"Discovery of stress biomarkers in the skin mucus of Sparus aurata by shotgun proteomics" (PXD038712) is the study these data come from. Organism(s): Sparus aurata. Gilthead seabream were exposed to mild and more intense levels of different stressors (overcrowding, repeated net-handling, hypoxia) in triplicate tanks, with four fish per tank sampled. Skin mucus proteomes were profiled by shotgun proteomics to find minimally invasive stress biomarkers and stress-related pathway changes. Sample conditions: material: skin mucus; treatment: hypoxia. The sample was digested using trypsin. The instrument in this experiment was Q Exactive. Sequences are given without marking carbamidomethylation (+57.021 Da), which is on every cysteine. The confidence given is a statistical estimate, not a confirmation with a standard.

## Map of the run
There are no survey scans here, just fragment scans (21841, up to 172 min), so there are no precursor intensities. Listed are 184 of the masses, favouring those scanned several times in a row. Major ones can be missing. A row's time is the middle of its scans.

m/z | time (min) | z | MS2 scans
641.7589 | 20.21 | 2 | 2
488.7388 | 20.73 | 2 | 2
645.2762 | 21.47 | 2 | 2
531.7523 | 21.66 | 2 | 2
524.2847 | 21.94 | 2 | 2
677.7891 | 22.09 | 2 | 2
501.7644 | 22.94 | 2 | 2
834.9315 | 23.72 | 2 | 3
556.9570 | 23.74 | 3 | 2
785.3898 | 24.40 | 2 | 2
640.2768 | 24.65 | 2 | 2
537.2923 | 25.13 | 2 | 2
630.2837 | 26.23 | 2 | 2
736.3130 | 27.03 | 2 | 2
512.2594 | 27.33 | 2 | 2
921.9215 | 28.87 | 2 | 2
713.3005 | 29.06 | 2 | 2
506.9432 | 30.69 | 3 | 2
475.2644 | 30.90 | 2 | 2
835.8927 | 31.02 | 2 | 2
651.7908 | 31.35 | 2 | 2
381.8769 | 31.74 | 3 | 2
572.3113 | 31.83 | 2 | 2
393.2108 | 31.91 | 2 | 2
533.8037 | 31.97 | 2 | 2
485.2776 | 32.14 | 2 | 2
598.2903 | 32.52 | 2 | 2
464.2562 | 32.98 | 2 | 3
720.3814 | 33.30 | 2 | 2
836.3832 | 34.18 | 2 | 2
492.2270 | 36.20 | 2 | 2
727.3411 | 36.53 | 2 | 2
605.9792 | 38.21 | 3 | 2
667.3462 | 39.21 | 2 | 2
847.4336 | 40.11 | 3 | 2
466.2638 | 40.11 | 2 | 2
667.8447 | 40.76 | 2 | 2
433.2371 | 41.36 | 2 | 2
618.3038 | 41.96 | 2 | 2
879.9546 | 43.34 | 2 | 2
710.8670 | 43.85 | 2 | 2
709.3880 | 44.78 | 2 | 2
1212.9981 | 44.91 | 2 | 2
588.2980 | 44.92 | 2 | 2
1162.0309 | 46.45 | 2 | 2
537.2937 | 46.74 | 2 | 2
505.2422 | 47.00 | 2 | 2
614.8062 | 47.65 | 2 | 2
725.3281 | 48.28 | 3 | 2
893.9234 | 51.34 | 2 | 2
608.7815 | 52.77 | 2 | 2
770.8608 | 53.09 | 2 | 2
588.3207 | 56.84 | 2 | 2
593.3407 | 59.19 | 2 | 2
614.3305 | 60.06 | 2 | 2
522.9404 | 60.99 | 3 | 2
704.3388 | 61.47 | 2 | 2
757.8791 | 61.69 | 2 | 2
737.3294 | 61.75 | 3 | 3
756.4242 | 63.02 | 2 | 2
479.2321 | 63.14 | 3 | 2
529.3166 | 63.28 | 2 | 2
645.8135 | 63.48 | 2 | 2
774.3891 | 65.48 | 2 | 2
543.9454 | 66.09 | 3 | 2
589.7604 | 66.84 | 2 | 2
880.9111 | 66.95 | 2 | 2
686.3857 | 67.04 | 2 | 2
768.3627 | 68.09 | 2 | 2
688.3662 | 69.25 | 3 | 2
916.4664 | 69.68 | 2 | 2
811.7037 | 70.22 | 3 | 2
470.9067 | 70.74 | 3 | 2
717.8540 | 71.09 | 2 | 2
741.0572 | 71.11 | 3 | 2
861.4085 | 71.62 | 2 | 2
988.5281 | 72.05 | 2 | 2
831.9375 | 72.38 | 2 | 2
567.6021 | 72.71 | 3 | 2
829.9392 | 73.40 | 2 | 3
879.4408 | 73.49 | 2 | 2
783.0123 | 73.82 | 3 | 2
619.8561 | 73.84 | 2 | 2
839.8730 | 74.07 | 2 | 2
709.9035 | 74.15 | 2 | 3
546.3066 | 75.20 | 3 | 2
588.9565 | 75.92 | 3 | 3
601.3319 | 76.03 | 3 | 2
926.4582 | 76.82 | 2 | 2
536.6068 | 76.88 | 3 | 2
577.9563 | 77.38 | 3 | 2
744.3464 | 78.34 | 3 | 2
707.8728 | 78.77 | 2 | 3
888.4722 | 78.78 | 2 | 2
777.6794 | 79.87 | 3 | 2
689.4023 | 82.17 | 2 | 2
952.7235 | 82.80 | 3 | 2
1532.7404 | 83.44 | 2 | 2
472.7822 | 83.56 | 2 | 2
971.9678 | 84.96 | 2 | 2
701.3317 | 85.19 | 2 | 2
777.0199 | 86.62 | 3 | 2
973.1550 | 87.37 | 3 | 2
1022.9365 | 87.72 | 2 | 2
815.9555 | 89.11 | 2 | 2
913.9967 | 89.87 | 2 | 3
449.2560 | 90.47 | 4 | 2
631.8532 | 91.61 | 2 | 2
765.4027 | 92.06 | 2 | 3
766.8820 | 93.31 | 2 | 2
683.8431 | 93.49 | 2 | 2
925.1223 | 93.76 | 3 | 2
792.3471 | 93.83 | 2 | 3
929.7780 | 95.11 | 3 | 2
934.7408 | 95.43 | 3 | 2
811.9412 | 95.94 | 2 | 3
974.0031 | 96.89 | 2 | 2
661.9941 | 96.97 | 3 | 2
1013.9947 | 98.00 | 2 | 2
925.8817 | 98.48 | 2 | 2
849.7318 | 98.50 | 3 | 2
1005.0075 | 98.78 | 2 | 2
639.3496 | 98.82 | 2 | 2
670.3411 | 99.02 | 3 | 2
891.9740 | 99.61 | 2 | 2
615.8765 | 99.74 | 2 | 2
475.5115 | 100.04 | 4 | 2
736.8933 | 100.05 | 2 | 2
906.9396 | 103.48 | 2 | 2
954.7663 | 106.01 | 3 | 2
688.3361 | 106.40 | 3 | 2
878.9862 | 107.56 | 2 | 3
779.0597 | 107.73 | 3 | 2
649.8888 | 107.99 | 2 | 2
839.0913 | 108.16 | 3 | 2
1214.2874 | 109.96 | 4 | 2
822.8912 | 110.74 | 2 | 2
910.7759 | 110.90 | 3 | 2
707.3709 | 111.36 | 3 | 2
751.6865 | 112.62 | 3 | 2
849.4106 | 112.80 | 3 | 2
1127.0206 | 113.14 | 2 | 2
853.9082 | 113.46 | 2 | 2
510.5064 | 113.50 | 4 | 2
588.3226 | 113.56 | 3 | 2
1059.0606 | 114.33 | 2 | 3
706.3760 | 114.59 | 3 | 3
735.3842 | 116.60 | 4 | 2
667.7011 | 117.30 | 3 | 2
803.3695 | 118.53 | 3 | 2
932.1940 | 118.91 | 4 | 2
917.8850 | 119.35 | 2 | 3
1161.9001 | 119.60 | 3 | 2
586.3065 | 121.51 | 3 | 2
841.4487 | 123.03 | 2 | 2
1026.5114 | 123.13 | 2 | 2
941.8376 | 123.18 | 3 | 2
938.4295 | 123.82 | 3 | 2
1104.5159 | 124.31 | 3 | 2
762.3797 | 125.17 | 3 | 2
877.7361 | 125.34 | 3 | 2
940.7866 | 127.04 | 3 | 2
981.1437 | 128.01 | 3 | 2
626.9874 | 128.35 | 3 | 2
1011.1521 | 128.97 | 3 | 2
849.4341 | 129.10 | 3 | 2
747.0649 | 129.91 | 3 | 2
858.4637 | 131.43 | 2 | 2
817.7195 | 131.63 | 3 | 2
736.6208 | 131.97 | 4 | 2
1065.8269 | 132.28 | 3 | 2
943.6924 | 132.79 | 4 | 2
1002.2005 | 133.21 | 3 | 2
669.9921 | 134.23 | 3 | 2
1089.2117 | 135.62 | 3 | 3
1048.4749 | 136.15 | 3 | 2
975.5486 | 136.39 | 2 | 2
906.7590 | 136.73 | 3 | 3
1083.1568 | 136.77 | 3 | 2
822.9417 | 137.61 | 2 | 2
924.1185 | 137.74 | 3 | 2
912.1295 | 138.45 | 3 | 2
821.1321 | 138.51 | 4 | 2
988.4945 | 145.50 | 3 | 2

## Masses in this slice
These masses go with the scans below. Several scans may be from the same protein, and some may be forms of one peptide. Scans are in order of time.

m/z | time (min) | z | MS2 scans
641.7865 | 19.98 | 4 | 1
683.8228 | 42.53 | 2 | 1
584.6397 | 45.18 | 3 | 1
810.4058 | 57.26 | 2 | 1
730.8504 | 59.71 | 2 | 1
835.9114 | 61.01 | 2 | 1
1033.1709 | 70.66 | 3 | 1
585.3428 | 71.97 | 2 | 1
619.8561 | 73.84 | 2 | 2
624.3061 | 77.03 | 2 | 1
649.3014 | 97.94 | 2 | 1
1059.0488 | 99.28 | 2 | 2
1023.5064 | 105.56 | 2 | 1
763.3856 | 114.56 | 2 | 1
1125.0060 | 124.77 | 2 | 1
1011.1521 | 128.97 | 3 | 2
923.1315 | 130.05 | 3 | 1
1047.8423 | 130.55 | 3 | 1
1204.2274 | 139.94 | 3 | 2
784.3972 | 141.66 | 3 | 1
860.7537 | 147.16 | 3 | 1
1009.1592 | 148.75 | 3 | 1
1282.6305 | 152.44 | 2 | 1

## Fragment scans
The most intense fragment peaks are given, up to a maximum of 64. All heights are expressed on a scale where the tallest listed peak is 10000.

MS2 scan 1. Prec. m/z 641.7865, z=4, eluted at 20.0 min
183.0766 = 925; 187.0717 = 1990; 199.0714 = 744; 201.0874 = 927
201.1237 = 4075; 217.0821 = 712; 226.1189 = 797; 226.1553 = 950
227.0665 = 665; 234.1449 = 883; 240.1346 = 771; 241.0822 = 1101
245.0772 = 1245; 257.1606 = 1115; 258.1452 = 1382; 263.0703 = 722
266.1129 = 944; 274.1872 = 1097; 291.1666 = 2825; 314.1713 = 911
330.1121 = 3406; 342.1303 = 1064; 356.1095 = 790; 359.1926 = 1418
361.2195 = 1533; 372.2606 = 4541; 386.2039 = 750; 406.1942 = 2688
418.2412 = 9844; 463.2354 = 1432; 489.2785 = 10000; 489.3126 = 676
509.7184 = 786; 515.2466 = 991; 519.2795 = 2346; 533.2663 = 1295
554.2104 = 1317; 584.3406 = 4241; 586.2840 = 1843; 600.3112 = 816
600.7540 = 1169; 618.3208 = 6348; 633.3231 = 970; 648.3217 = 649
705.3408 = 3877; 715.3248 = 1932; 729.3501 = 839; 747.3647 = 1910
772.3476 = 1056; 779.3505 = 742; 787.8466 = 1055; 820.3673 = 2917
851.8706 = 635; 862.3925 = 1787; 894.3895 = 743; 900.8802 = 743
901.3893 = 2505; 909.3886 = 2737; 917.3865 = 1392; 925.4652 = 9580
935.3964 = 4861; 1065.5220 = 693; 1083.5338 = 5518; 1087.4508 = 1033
Sequence: KQEEAEGEADKTEEQDEEAGSVR, probability 0.99
From: E3 UFM1-protein ligase 1 (UFL1, A0A671U920)
Peak identities:
ion	m/z
y2	274.1872
y3	361.2195
y4	418.2412
y5	489.2785
y6	618.3208
y7	747.3647
y8	862.3925
b2	257.1606
b3	386.2039
b4	515.2466
b5	586.2840
b6	715.3248
b7	772.3476
b8	901.3893
b10	1087.4508
b14^2	787.8466
b15^2	851.8706
b16^2	909.3886
y6-H2O	600.3112
y7-H2O	729.3501
b2-NH3	240.1346
b16-NH3^2	900.8802
internal-KTE	359.1926
Further peaks fit a co-eluting peptide: EAM[Oxidation]DDGEIDGSK, charge 2, m/z 641.76; its peaks: b2 201.0874, y2 234.1449, y3 291.1666, y4 406.1942, y5 519.2795, y6 648.3217, y7 705.3408, y8 820.3673, y9 935.3964

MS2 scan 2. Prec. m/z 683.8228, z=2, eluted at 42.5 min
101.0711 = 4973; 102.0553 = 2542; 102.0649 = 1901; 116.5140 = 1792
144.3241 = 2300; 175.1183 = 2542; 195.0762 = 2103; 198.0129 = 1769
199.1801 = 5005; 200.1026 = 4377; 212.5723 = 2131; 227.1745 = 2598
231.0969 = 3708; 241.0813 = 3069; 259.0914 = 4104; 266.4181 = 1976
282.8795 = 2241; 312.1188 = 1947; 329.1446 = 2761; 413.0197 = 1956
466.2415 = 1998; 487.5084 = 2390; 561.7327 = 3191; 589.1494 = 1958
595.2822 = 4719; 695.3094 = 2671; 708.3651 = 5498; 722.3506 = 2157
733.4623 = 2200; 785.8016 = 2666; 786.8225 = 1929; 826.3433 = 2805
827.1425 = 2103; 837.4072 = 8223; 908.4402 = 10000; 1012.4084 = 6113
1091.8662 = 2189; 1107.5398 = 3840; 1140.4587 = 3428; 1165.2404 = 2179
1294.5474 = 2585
Sequence: EEAQAEIEQYR at M+1, probability 0.90 / LIQGEMDQYNR, probability 0.05
From: V-type proton ATPase subunit G (ATP6V1G1, A0A671W205)
Peak identities, assuming the first:
ion	m/z
y1	175.1183
y3	466.2415
y4	595.2822
y5	708.3651
y6	837.4072
y7	908.4402
y9	1107.5398
b2	259.0914
b2-H2O	241.0813
b3-H2O	312.1188
a1	102.0553
a2	231.0969
internal-EAQ	329.1446
imm Q	101.0711

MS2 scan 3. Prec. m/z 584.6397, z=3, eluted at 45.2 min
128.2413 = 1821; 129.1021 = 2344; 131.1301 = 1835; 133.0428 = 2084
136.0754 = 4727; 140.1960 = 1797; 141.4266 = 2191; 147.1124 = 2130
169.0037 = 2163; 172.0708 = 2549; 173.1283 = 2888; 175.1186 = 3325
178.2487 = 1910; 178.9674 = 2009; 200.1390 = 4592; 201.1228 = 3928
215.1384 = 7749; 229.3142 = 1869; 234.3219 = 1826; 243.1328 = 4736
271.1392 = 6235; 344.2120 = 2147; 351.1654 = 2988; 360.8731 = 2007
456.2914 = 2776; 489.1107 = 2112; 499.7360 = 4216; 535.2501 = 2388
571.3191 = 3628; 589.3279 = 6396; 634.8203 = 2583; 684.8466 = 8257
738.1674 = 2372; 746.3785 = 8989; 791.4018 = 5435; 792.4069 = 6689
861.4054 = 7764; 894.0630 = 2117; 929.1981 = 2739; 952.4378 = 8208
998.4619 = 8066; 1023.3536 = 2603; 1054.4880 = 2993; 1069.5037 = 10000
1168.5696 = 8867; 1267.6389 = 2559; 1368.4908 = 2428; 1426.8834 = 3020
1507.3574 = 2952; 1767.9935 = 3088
Sequence: VGNLTVVAHDNENLTR, probability 0.99
From: Aspartate aminotransferase (GOT1, A0A671WT87)
Peak identities:
ion	m/z
y1	175.1186
y6	746.3785
y7	861.4054
y8	998.4619
y8^2	499.7360
y9	1069.5037
y9^2	535.2501
y10	1168.5696
y11	1267.6389
y12^2	684.8466
b3	271.1392
a2	129.1021

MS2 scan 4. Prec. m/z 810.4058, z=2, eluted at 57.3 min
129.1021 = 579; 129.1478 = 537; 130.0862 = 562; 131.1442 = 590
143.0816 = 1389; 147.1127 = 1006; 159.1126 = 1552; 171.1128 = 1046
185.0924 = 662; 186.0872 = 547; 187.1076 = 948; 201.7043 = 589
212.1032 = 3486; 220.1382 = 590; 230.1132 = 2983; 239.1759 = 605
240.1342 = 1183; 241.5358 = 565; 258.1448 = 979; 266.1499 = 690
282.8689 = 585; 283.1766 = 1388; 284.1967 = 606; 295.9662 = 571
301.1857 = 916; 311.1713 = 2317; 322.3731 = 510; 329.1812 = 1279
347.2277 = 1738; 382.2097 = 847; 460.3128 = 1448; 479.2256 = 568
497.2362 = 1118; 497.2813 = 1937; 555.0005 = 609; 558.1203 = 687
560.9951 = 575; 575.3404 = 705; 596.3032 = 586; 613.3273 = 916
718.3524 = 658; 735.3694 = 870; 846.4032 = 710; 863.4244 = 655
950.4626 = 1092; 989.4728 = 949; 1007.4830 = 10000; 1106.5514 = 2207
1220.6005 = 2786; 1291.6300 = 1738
Sequence: AASVANVGSQCDLSLK, probability 0.99
From: Filamin A (flna, A0A671TL89)
Peak identities:
ion	m/z
y1	147.1127
y3	347.2277
y4	460.3128
y5	575.3404
y6	735.3694
y7	863.4244
y8	950.4626
y9	1007.4830
y10	1106.5514
y11	1220.6005
y12	1291.6300
b2	143.0816
b3	230.1132
b4	329.1812
b7	613.3273
y1-H2O	129.1021
y1-NH3	130.0862
y7-NH3	846.4032
y9-H2O	989.4728
b3-H2O	212.1032
b4-H2O	311.1713
b5-H2O	382.2097
b6-NH3	497.2362
b7-NH3	596.3032
a4	301.1857
internal-SV-CO	159.1126
internal-VA	171.1128
internal-AN	186.0872
internal-SV	187.1076
internal-ASV-H2O	240.1342
internal-ASV	258.1448

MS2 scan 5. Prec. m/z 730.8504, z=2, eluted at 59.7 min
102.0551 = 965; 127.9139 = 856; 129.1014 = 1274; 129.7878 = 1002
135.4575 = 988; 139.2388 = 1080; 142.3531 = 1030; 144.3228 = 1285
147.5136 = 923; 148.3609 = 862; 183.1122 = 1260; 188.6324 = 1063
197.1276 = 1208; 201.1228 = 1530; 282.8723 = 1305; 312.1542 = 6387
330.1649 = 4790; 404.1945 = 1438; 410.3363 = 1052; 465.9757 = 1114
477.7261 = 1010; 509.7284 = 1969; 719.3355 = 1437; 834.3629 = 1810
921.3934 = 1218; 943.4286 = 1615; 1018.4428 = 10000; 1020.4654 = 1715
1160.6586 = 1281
Sequence: LSEIPSDLSDCPK, probability 0.99
From: Leucine rich repeat containing 47 (LRRC47, A0A671U3E4)
Peak identities:
ion	m/z
y3	404.1945
y6	719.3355
y7	834.3629
y8	921.3934
y9	1018.4428
y9^2	509.7284
b2	201.1228
b3	330.1649
y1-H2O	129.1014
b2-H2O	183.1122
b3-H2O	312.1542
imm E	102.0551

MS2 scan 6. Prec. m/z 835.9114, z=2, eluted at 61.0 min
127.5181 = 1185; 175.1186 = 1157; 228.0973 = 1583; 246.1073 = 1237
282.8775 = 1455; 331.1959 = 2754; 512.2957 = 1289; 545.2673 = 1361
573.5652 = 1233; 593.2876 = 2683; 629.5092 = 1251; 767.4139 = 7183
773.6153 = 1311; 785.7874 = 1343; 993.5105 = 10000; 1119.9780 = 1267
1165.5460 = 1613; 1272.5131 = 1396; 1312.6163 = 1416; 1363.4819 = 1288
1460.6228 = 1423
Sequence: TSGIFGDPEPPAQAQR, probability 0.90
From: Jupiter microtubule associated homolog 2 (JPT2, A0A671VQQ8)
Peak identities:
ion	m/z
y1	175.1186
y7	767.4139
y9	993.5105
y11	1165.5460
y12	1312.6163
b3	246.1073
b3-H2O	228.0973
b6-H2O	545.2673

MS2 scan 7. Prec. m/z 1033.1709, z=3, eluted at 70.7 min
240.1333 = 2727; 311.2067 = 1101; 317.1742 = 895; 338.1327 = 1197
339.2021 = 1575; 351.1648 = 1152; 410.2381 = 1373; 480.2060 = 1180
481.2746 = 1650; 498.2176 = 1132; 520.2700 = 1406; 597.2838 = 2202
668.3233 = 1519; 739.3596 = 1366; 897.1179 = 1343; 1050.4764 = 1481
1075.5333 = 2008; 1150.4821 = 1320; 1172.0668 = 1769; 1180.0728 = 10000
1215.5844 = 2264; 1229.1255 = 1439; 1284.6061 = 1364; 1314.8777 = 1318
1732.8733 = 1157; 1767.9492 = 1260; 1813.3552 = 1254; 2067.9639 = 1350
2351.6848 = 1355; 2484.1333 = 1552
Sequence: EEPAAVAAPPVPEPSPSSPPDQRDETADLK, probability 0.60 / something else, probability 0.40
From: Jupiter microtubule associated homolog 2 (JPT2, A0A671VQQ8), if the peptide is right
Peak identities:
ion	m/z
y9	1075.5333
y22^2	1180.0728
y23^2	1215.5844
b5	498.2176
b6	597.2838
b7	668.3233
b8	739.3596
b3-H2O	338.1327
b5-H2O	480.2060
internal-PAA	240.1333
internal-PAAV	339.2021
internal-PAAVA	410.2381
internal-PAAVAA	481.2746

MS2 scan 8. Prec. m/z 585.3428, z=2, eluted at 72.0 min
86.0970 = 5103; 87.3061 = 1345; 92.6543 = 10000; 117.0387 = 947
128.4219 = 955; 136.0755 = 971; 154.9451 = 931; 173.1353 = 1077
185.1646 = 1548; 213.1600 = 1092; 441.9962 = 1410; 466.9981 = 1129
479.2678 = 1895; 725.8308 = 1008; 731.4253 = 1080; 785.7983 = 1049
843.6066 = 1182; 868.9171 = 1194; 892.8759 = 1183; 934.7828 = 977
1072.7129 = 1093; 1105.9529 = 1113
Sequence: VLPEEITQLK, probability 0.60 / something else, probability 0.40
From: Leucine rich repeat containing 47 (LRRC47, A0A671U3E4), if the peptide is right
Peak identities:
ion	m/z
y6	731.4253
y8^2	479.2678
b2	213.1600
a2	185.1646
imm L/I	86.0970

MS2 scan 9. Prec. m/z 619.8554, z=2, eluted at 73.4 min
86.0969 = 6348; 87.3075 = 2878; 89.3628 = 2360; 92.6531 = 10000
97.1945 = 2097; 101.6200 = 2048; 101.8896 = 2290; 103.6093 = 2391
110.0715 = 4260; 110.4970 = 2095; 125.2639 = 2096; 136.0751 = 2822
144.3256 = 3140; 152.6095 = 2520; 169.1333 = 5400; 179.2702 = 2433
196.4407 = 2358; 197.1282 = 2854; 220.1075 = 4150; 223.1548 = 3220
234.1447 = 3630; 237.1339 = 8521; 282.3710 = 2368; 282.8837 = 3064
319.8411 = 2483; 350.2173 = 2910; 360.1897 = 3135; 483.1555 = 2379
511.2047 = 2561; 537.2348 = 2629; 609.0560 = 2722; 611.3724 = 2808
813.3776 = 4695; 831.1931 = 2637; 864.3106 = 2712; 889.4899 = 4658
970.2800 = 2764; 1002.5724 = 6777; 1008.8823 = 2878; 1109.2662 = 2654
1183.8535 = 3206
Sequence: VHIGQVIMSVR, probability 0.60 / something else, probability 0.40
From: Ribosomal protein L10 (RPL10L, A0A671XXB7), if the peptide is right
Peak identities:
ion	m/z
y8	889.4899
y9	1002.5724
b2	237.1339
b3	350.2173
imm L/I	86.0969
imm H	110.0715

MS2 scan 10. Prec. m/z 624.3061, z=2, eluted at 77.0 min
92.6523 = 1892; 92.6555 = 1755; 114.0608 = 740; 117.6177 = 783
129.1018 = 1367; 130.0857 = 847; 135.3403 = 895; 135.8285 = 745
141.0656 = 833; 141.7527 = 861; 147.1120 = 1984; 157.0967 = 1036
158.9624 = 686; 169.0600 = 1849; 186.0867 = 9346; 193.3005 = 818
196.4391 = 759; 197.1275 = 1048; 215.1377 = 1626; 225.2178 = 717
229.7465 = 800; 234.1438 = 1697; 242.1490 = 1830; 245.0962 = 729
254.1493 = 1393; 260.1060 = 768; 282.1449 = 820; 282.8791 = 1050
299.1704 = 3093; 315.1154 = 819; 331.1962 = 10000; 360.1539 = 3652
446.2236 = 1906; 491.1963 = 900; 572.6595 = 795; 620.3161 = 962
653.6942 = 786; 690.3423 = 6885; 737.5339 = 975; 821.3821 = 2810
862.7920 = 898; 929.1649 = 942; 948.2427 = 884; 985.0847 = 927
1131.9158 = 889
Sequence: ANIQMPFDPSK, probability 0.99
From: Filamin B (FLNB, A0A671XU40)
Peak identities:
ion	m/z
y1	147.1120
y2	234.1438
y3	331.1962
y4	446.2236
y6	690.3423
y7	821.3821
b2	186.0867
b3	299.1704
y1-H2O	129.1018
y1-NH3	130.0857
b2-NH3	169.0600
b3-NH3	282.1449
internal-IQ	242.1490
internal-QM	260.1060
internal-PFD	360.1539
internal-MPFD	491.1963

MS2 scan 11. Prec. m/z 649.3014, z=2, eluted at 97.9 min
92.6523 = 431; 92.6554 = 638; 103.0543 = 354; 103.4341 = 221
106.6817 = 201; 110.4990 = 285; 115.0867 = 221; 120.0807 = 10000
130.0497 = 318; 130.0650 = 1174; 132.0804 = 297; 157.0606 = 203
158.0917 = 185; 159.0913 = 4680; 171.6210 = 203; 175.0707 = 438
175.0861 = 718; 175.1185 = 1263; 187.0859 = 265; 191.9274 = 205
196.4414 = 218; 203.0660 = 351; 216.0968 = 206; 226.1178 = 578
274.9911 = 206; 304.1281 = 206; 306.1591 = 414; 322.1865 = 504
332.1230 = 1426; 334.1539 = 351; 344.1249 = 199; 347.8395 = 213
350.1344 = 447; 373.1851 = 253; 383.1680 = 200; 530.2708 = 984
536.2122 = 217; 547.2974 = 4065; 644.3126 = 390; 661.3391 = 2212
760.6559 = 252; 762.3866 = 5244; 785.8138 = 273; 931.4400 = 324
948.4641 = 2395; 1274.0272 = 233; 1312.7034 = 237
Sequence: DSFWTNPQFR, probability 0.99
From: Calpain-1 catalytic subunit-like (LOC115565931, A0A671WT99)
Peak identities:
ion	m/z
y1	175.1185
y2	322.1865
y4	547.2974
y5	661.3391
y6	762.3866
y7	948.4641
b2	203.0660
b3	350.1344
b4	536.2122
y1-NH3	158.0917
y4-NH3	530.2708
y5-NH3	644.3126
y6-NH3^2	373.1851
y7-NH3	931.4400
b3-H2O	332.1230
a2	175.0707
internal-TN	216.0968
internal-PQ	226.1178
internal-FW-CO	306.1591
internal-FW	334.1539
imm F	120.0807
imm W	159.0913

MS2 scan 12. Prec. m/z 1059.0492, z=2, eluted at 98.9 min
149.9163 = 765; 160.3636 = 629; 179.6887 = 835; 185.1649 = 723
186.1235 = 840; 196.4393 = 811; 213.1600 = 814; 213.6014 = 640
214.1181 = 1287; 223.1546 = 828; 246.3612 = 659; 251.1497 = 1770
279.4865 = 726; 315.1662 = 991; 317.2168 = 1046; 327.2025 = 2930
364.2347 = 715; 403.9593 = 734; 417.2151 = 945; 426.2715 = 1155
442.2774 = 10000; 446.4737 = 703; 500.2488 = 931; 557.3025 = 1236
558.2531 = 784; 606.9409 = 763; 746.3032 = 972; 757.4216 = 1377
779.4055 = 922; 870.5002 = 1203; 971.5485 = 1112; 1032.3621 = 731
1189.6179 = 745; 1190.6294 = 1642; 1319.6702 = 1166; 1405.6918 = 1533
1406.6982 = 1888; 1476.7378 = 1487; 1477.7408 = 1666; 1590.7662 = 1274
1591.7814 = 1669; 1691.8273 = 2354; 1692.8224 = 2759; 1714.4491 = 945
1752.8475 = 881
Sequence: LVNVTNASEMSTLTVDPAVR, probability 0.99
From: Filamin B (FLNB, A0A671XU40)
Peak identities:
ion	m/z
y4	442.2774
y5	557.3025
y7	757.4216
y8	870.5002
y9	971.5485
y11	1189.6179
y13	1405.6918
y14	1476.7378
y15	1590.7662
y16	1691.8273
b2	213.1600
b3	327.2025
b4	426.2715
a2	185.1649
internal-VN-CO	186.1235
internal-VN	214.1181
internal-NVT	315.1662
y13 iso1	1406.6982
y14 iso1	1477.7408
y15 iso1	1591.7814
y16 iso1	1692.8224

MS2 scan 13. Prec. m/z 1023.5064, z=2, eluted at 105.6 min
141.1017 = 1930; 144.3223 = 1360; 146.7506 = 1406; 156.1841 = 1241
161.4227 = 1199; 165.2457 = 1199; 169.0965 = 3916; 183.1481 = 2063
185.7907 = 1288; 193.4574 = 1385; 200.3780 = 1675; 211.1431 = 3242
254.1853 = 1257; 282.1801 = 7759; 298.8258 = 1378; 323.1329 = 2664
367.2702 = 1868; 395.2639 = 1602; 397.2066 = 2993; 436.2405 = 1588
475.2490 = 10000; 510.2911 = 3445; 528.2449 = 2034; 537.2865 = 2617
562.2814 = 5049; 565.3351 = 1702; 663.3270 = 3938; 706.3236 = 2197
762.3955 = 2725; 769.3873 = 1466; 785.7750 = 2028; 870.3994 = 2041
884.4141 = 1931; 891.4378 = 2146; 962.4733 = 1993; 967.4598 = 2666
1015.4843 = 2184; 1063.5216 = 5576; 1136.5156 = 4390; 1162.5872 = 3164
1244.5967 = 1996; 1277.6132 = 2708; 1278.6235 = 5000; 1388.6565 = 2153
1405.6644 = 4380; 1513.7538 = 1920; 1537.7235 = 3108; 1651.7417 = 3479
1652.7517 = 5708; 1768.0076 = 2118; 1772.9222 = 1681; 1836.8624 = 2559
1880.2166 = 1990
Sequence: IPAIDMQDVTAEVTSPSGSK, probability 0.99
From: Filamin B (FLNB, A0A671XU40)
Peak identities:
ion	m/z
y5	475.2490
y6	562.2814
y7	663.3270
y8	762.3955
y9	891.4378
y10	962.4733
y11	1063.5216
y12	1162.5872
y13	1277.6132
y14	1405.6644
y16	1651.7417
b2	211.1431
b3	282.1801
b4	395.2639
b5	510.2911
b7	769.3873
b8	884.4141
y14-NH3	1388.6565
a2	183.1481
a3	254.1853
a4	367.2702
internal-PA-CO	141.1017
internal-PA	169.0965
internal-PAID	397.2066
internal-PAIDM	528.2449
y16 iso1	1652.7517

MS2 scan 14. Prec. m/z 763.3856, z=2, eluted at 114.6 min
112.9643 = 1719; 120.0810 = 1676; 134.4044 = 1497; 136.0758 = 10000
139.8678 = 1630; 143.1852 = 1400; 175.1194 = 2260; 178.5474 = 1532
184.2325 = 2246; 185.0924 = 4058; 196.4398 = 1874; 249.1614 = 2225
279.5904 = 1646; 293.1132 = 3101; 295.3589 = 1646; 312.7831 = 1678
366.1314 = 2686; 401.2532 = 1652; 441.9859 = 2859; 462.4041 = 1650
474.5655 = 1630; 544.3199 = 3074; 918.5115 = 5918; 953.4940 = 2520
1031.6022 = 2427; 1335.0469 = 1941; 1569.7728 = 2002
Sequence: SDYELFNIQLQR, probability 0.90
From: VWFD domain-containing protein (A0A671WTC0)
Peak identities:
ion	m/z
y1	175.1194
y4	544.3199
y7	918.5115
y8	1031.6022
b3	366.1314
internal-YE	293.1132
imm F	120.0810
imm Y	136.0758

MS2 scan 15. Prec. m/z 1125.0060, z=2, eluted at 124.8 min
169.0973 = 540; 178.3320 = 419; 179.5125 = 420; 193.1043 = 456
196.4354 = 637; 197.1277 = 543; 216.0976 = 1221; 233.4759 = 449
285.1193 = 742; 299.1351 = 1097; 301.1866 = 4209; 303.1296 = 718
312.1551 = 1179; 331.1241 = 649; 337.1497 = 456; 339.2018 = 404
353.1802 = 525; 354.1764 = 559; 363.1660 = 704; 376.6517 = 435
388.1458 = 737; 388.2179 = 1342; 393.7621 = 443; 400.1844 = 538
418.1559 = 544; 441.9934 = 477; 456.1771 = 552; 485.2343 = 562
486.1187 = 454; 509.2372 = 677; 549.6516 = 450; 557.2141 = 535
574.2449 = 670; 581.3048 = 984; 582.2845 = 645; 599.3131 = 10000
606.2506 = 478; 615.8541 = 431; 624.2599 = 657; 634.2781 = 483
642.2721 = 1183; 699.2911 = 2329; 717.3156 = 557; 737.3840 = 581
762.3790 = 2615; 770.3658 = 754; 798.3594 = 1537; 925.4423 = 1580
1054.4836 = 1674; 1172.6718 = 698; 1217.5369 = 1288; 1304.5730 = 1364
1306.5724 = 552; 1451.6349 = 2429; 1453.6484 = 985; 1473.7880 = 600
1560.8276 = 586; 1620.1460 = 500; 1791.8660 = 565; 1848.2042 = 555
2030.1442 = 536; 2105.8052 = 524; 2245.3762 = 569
Sequence: [Gln->pyro-Glu]-QISSQDGVFSYEYYPNSPGK, probability 0.99
From: Filamin B (FLNB, A0A671XU40)
Peak identities:
ion	m/z
y3	301.1866
y4	388.2179
y6	599.3131
y7	762.3790
y8	925.4423
y9	1054.4836
y10	1217.5369
y11	1304.5730
y12	1451.6349
b3	312.1551
b6	642.2721
b7	699.2911
b8	798.3594
y5-NH3	485.2343
y6-H2O	581.3048
y6-NH3	582.2845
y12-H2O^2	717.3156
b5-H2O	509.2372
b6-H2O	624.2599
b12-H2O	1306.5724
a2	197.1277
a8	770.3658
internal-SQ	216.0976
internal-SSQ-H2O	285.1193
internal-PNS	299.1351
internal-SSQ	303.1296
internal-SQD	331.1241
internal-SQDG	388.1458
internal-QDGV	400.1844
internal-SSQD	418.1559
internal-YEY	456.1771

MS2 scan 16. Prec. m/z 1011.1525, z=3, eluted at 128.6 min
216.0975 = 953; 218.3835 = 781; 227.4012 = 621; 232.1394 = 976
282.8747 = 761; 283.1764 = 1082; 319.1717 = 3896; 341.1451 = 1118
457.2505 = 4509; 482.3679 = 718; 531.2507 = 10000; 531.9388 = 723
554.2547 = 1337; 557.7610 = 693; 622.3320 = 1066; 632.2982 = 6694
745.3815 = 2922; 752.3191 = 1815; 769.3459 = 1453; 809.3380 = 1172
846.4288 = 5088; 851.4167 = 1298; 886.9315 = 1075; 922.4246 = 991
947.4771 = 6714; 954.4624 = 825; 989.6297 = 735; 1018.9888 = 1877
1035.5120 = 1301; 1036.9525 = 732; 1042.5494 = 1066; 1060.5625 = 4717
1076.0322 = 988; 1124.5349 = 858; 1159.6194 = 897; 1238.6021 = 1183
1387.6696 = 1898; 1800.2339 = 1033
Sequence: TNPENNVGLITMANNCEVLTTLTPDSGR, probability 0.90
From: a variant or close relative of 26S proteasome non-ATPase regulatory subunit 4 (PSMD4, A0A2R2YUM6)
Peak identities:
ion	m/z
y2	232.1394
y3	319.1717
y5	531.2507
y6	632.2982
y7	745.3815
y8	846.4288
y9	947.4771
y10	1060.5625
y11	1159.6194
y23^2	1238.6021
b2	216.0975
b7	769.3459
y10-H2O	1042.5494
b7-NH3	752.3191
b8-NH3	809.3380
b9-NH3	922.4246
b10-NH3	1035.5120
internal-NPE	341.1451
internal-PENNV	554.2547

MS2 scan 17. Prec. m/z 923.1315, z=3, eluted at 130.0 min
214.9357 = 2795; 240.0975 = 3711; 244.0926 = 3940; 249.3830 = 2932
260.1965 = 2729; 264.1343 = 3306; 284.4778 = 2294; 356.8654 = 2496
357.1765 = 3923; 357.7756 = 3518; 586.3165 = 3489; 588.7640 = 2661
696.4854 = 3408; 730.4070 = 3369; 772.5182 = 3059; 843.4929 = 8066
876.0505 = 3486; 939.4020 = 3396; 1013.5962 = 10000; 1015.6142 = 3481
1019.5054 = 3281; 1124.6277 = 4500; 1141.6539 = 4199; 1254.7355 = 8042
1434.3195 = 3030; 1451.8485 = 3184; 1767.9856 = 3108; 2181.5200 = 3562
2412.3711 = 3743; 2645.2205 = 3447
Sequence: QYSDKYDEVGAEQLQGLLNDQILK, probability 0.90
From: Calpain-1 catalytic subunit-like (LOC115565931, A0A671WT99)
Peak identities:
ion	m/z
y2	260.1965
y6	730.4070
y7	843.4929
y9	1013.5962
y10	1141.6539
y11	1254.7355
y10-NH3	1124.6277
a2	264.1343
internal-DQ	244.0926
internal-DQI	357.1765

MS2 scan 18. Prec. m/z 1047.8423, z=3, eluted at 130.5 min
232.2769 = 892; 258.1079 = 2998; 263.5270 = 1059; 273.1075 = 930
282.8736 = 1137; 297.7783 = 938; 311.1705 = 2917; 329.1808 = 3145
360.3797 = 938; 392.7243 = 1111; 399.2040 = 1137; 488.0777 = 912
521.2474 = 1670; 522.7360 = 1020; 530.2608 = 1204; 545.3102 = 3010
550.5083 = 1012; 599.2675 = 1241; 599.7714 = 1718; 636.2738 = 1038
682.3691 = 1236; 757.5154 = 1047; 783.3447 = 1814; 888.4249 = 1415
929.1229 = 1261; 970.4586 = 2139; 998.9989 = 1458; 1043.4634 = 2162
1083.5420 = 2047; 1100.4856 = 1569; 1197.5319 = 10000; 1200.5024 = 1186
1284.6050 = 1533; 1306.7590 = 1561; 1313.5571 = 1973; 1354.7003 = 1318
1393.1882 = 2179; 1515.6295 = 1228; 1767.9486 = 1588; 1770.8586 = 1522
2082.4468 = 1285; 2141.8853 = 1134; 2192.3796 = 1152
Sequence: EAGVPDGLFCVVQGGAETGTLLCQHPMVAK, probability 0.90
From: Aldehyde dehydrogenase 9 family, member A1a, tandem duplicate 1 (ALDH9A1, A0A671UY79)
Peak identities:
ion	m/z
y5	545.3102
y6	682.3691
y8	970.4586
y9	1083.5420
y12	1354.7003
y19^2	998.9989
b3	258.1079
internal-PMVA	399.2040
internal-PDGLF	530.2608

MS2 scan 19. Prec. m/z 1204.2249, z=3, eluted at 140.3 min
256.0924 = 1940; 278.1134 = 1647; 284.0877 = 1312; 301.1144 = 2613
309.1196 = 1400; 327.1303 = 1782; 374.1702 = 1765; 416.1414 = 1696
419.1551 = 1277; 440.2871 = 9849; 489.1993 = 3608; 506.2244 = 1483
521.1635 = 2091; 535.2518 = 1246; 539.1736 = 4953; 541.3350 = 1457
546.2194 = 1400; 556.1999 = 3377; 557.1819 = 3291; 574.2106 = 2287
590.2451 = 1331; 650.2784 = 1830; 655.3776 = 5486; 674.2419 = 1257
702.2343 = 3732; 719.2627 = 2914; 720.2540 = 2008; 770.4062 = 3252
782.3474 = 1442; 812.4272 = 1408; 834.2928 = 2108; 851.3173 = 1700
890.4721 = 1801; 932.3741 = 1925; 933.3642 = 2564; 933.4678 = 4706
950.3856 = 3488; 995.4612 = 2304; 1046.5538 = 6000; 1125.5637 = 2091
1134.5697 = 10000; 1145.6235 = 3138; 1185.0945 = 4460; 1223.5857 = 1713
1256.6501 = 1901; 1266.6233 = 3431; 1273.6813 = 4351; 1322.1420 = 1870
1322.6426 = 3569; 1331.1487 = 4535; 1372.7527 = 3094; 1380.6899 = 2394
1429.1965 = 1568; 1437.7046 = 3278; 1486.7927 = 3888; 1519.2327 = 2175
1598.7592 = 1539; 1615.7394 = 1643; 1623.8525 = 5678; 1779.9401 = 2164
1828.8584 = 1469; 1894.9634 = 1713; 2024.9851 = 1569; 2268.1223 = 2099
Sequence: DNADGTYNVEYTPFEN[Deamidated]GVHNVQVLYDNTPVPK, probability 0.98
From: Filamin B (FLNB, A0A671XU40)
Peak identities:
ion	m/z
y4	440.2871
y5	541.3350
y6	655.3776
y7	770.4062
y8	933.4678
y9	1046.5538
y10	1145.6235
y11	1273.6813
y12	1372.7527
y13	1486.7927
y14	1623.8525
y14^2	812.4272
y16	1779.9401
y16^2	890.4721
y17	1894.9634
y20	2268.1223
y20^2	1134.5697
y21^2	1185.0945
y22^2	1266.6233
y23^2	1331.1487
y24^2	1380.6899
y25^2	1437.7046
y26^2	1519.2327
b3	301.1144
b4	416.1414
b6	574.2106
b8	851.3173
b9	950.3856
y11-NH3	1256.6501
y20-H2O^2	1125.5637
y23-H2O^2	1322.1420
y23-NH3^2	1322.6426
y25-NH3^2	1429.1965
b3-NH3	284.0877
b6-H2O	556.1999
b6-NH3	557.1819
b7-H2O	719.2627
b7-NH3	720.2540
b8-NH3	834.2928
b9-H2O	932.3741
b9-NH3	933.3642
a6	546.2194
internal-YN	278.1134
internal-PFE	374.1702
internal-PFEN[Deamidated]	489.1993
internal-YNVE	506.2244

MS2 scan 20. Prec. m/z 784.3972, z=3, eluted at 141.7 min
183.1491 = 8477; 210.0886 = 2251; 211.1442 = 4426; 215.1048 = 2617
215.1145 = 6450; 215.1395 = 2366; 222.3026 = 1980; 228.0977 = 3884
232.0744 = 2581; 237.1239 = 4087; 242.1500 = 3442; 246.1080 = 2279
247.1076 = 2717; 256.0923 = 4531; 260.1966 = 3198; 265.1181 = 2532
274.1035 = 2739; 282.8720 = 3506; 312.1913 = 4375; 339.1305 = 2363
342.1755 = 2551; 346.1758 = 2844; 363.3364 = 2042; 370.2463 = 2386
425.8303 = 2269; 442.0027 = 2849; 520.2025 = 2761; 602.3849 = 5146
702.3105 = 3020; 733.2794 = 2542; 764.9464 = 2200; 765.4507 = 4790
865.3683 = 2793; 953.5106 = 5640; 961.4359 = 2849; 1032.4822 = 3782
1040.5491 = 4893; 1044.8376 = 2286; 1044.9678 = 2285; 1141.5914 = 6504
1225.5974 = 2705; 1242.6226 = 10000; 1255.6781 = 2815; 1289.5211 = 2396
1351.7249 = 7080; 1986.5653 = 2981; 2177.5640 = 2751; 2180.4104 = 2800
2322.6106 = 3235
Sequence: DGTYTVTYVPLTSGMYTLQLK, probability 0.90
From: Filamin B (FLNB, A0A671XU40)
Peak identities:
ion	m/z
y2	260.1966
y5	602.3849
y6	765.4507
y8	953.5106
y9	1040.5491
y10	1141.5914
y12	1351.7249
b3	274.1035
y3-H2O	370.2463
b3-H2O	256.0923
b5-H2O	520.2025
a3	246.1080
internal-PLT	312.1913

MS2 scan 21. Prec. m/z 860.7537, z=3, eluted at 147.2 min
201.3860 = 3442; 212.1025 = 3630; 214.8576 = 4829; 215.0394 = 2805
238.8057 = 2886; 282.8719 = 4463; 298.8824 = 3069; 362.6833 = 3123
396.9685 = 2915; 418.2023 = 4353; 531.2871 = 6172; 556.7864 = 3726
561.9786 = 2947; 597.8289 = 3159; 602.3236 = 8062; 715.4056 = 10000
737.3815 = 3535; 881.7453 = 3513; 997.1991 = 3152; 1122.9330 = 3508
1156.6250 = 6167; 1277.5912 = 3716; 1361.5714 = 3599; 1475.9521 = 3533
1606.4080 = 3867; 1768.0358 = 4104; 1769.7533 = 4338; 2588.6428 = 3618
Sequence: PNMSDLGQSLYAM[Oxidation]AEQLIALENR, probability 0.80 / PNM[Oxidation]SDLGQSLYAMAEQLIALENR, probability 0.10
From: Complement C1q-like protein 4 (LOC115589657, A0A671W0Q7)
Peak identities, assuming the first:
ion	m/z
y3	418.2023
y4	531.2871
y5	602.3236
y6	715.4056
y10	1156.6250
b2	212.1025
b12	1277.5912

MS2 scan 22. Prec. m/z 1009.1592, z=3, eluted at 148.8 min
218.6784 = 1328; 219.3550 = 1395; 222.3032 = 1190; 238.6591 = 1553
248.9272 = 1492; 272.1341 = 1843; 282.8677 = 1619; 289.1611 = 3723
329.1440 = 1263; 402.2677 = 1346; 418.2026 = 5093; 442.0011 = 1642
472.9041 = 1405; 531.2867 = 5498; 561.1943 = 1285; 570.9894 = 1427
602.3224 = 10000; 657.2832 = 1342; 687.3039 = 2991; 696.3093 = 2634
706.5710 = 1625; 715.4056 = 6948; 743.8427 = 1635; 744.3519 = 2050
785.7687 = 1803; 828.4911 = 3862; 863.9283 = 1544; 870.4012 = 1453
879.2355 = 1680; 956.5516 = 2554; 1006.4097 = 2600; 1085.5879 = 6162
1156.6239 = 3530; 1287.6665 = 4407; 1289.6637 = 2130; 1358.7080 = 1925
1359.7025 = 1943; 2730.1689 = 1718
Sequence: [Acetyl]-STSKPNM[Oxidation]SDLGQSLYAMAEQLIALENR, probability 0.98
From: Complement C1q-like protein 4 (LOC115589657, A0A671W0Q7)
Peak identities:
ion	m/z
y2	289.1611
y3	418.2026
y4	531.2867
y5	602.3224
y6	715.4056
y7	828.4911
y8	956.5516
y9	1085.5879
y10	1156.6239
y11	1287.6665
y12	1358.7080
b9	1006.4097
b13^2	696.3093
y2-NH3	272.1341
b13-H2O^2	687.3039
b14-H2O^2	743.8427
internal-AEQ	329.1440
internal-PNM[Oxidation]SD	561.1943
y12 iso1	1359.7025

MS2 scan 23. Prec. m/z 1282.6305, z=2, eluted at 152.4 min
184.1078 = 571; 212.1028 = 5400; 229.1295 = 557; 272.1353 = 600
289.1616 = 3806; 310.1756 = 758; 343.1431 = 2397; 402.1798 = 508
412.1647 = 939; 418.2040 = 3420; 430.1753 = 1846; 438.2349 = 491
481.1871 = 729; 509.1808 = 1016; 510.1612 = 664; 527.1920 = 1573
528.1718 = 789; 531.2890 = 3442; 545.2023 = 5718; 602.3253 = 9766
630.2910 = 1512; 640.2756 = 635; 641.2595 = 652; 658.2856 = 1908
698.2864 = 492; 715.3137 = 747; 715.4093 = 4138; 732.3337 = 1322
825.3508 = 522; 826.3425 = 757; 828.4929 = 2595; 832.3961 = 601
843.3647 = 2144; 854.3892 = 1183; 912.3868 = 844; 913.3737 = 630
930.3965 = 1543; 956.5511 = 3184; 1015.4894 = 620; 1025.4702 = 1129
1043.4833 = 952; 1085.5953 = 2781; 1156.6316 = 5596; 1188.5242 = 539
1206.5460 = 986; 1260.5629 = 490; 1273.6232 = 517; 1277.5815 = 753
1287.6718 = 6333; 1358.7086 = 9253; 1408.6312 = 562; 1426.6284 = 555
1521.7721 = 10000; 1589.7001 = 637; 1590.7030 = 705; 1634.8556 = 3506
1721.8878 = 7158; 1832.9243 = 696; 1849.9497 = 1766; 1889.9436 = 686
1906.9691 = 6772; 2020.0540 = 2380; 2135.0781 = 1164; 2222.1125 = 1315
Relative to scan 22, the neutral mass is about 461.21 Da lighter. Shared peaks include scan 22's y5, y6, y7, y8, y9, y10, y11 and y12. Moved by the same mass: that scan's b9 to 545.2023 (b5 here).
Sequence: PNMSDLGQSLYAMAEQLIALENR, probability 0.99
From: Complement C1q-like protein 4 (LOC115589657, A0A671W0Q7)
Peak identities:
ion	m/z
y2	289.1616
y3	418.2040
y4	531.2890
y5	602.3253
y6	715.4093
y7	828.4929
y8	956.5511
y9	1085.5953
y10	1156.6316
y11	1287.6718
y12	1358.7086
y13	1521.7721
y14	1634.8556
y15	1721.8878
y16	1849.9497
y17	1906.9691
y18	2020.0540
y19	2135.0781
y20	2222.1125
b2	212.1028
b3	343.1431
b4	430.1753
b5	545.2023
b6	658.2856
b7	715.3137
b8	843.3647
b9	930.3965
b10	1043.4833
b11	1206.5460
b12	1277.5815
b13	1408.6312
y2-NH3	272.1353
y16-NH3	1832.9243
y17-NH3	1889.9436
b4-H2O	412.1647
b5-H2O	527.1920
b5-NH3	528.1718
b6-H2O	640.2756
b6-NH3	641.2595
b7-NH3	698.2864
b8-H2O	825.3508
b8-NH3	826.3425
b9-H2O	912.3868
b9-NH3	913.3737
b10-H2O	1025.4702
b11-H2O	1188.5242
b12-NH3	1260.5629
b15-H2O	1590.7030
a2	184.1078
a4	402.1798
a6	630.2910
a10	1015.4894
p-H2O^2	1273.6232

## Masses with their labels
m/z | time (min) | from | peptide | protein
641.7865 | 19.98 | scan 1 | KQEEAEGEADKTEEQDEEAGSVR | UFL1
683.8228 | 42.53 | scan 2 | EEAQAEIEQYR at M+1 | ATP6V1G1
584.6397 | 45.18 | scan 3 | VGNLTVVAHDNENLTR | GOT1
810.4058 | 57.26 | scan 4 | AASVANVGSQCDLSLK | flna
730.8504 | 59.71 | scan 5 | LSEIPSDLSDCPK | LRRC47
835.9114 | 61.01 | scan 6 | TSGIFGDPEPPAQAQR | JPT2
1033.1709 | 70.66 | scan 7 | EEPAAVAAPPVPEPSPSSPPDQRDETADLK (uncertain) | JPT2, if the peptide is right
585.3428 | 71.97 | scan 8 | VLPEEITQLK (uncertain) | LRRC47, if the peptide is right
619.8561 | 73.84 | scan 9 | VHIGQVIMSVR (uncertain) | RPL10L, if the peptide is right
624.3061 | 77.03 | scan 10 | ANIQMPFDPSK | FLNB
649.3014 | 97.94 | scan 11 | DSFWTNPQFR | Calpain-1 catalytic subunit-like (A0A671WT99)
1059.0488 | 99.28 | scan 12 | LVNVTNASEMSTLTVDPAVR | FLNB
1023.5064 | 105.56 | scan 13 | IPAIDMQDVTAEVTSPSGSK | FLNB
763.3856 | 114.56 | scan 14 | SDYELFNIQLQR | VWFD domain-containing protein (A0A671WTC0)
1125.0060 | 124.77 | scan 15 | [Gln->pyro-Glu]-QISSQDGVFSYEYYPNSPGK | FLNB
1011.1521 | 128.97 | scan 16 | TNPENNVGLITMANNCEVLTTLTPDSGR | a variant or close relative of PSMD4
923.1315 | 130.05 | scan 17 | QYSDKYDEVGAEQLQGLLNDQILK | Calpain-1 catalytic subunit-like (A0A671WT99)
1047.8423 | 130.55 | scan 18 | EAGVPDGLFCVVQGGAETGTLLCQHPMVAK | ALDH9A1
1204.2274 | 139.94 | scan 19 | DNADGTYNVEYTPFEN[Deamidated]GVHNVQVLYDNTPVPK | FLNB
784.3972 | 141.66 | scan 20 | DGTYTVTYVPLTSGMYTLQLK | FLNB
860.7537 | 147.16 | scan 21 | PNMSDLGQSLYAM[Oxidation]AEQLIALENR (site uncertain) | Complement C1q-like protein 4 (A0A671W0Q7)
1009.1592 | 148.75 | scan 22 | [Acetyl]-STSKPNM[Oxidation]SDLGQSLYAMAEQLIALENR | Complement C1q-like protein 4 (A0A671W0Q7)
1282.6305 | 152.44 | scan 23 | PNMSDLGQSLYAMAEQLIALENR | Complement C1q-like protein 4 (A0A671W0Q7)

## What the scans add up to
- Scans 10, 12, 13, 15, 19 and 20: 6 peptides of Filamin B (FLNB, A0A671XU40). These scans cover residues 501-520, 1119-1129, 1184-1204, 1281-1312, 2122-2141 and 2477-2496 of its 2605 residues.
- Scans 11 and 17: 2 peptides of Calpain-1 catalytic subunit-like (LOC115565931, A0A671WT99). These scans cover residues 378-387 and 536-559 of its 694 residues.
- Scans 21, 22 and 23: 2 peptides of Complement C1q-like protein 4 (LOC115589657, A0A671W0Q7). These scans cover residues 2-28 of its 175 residues.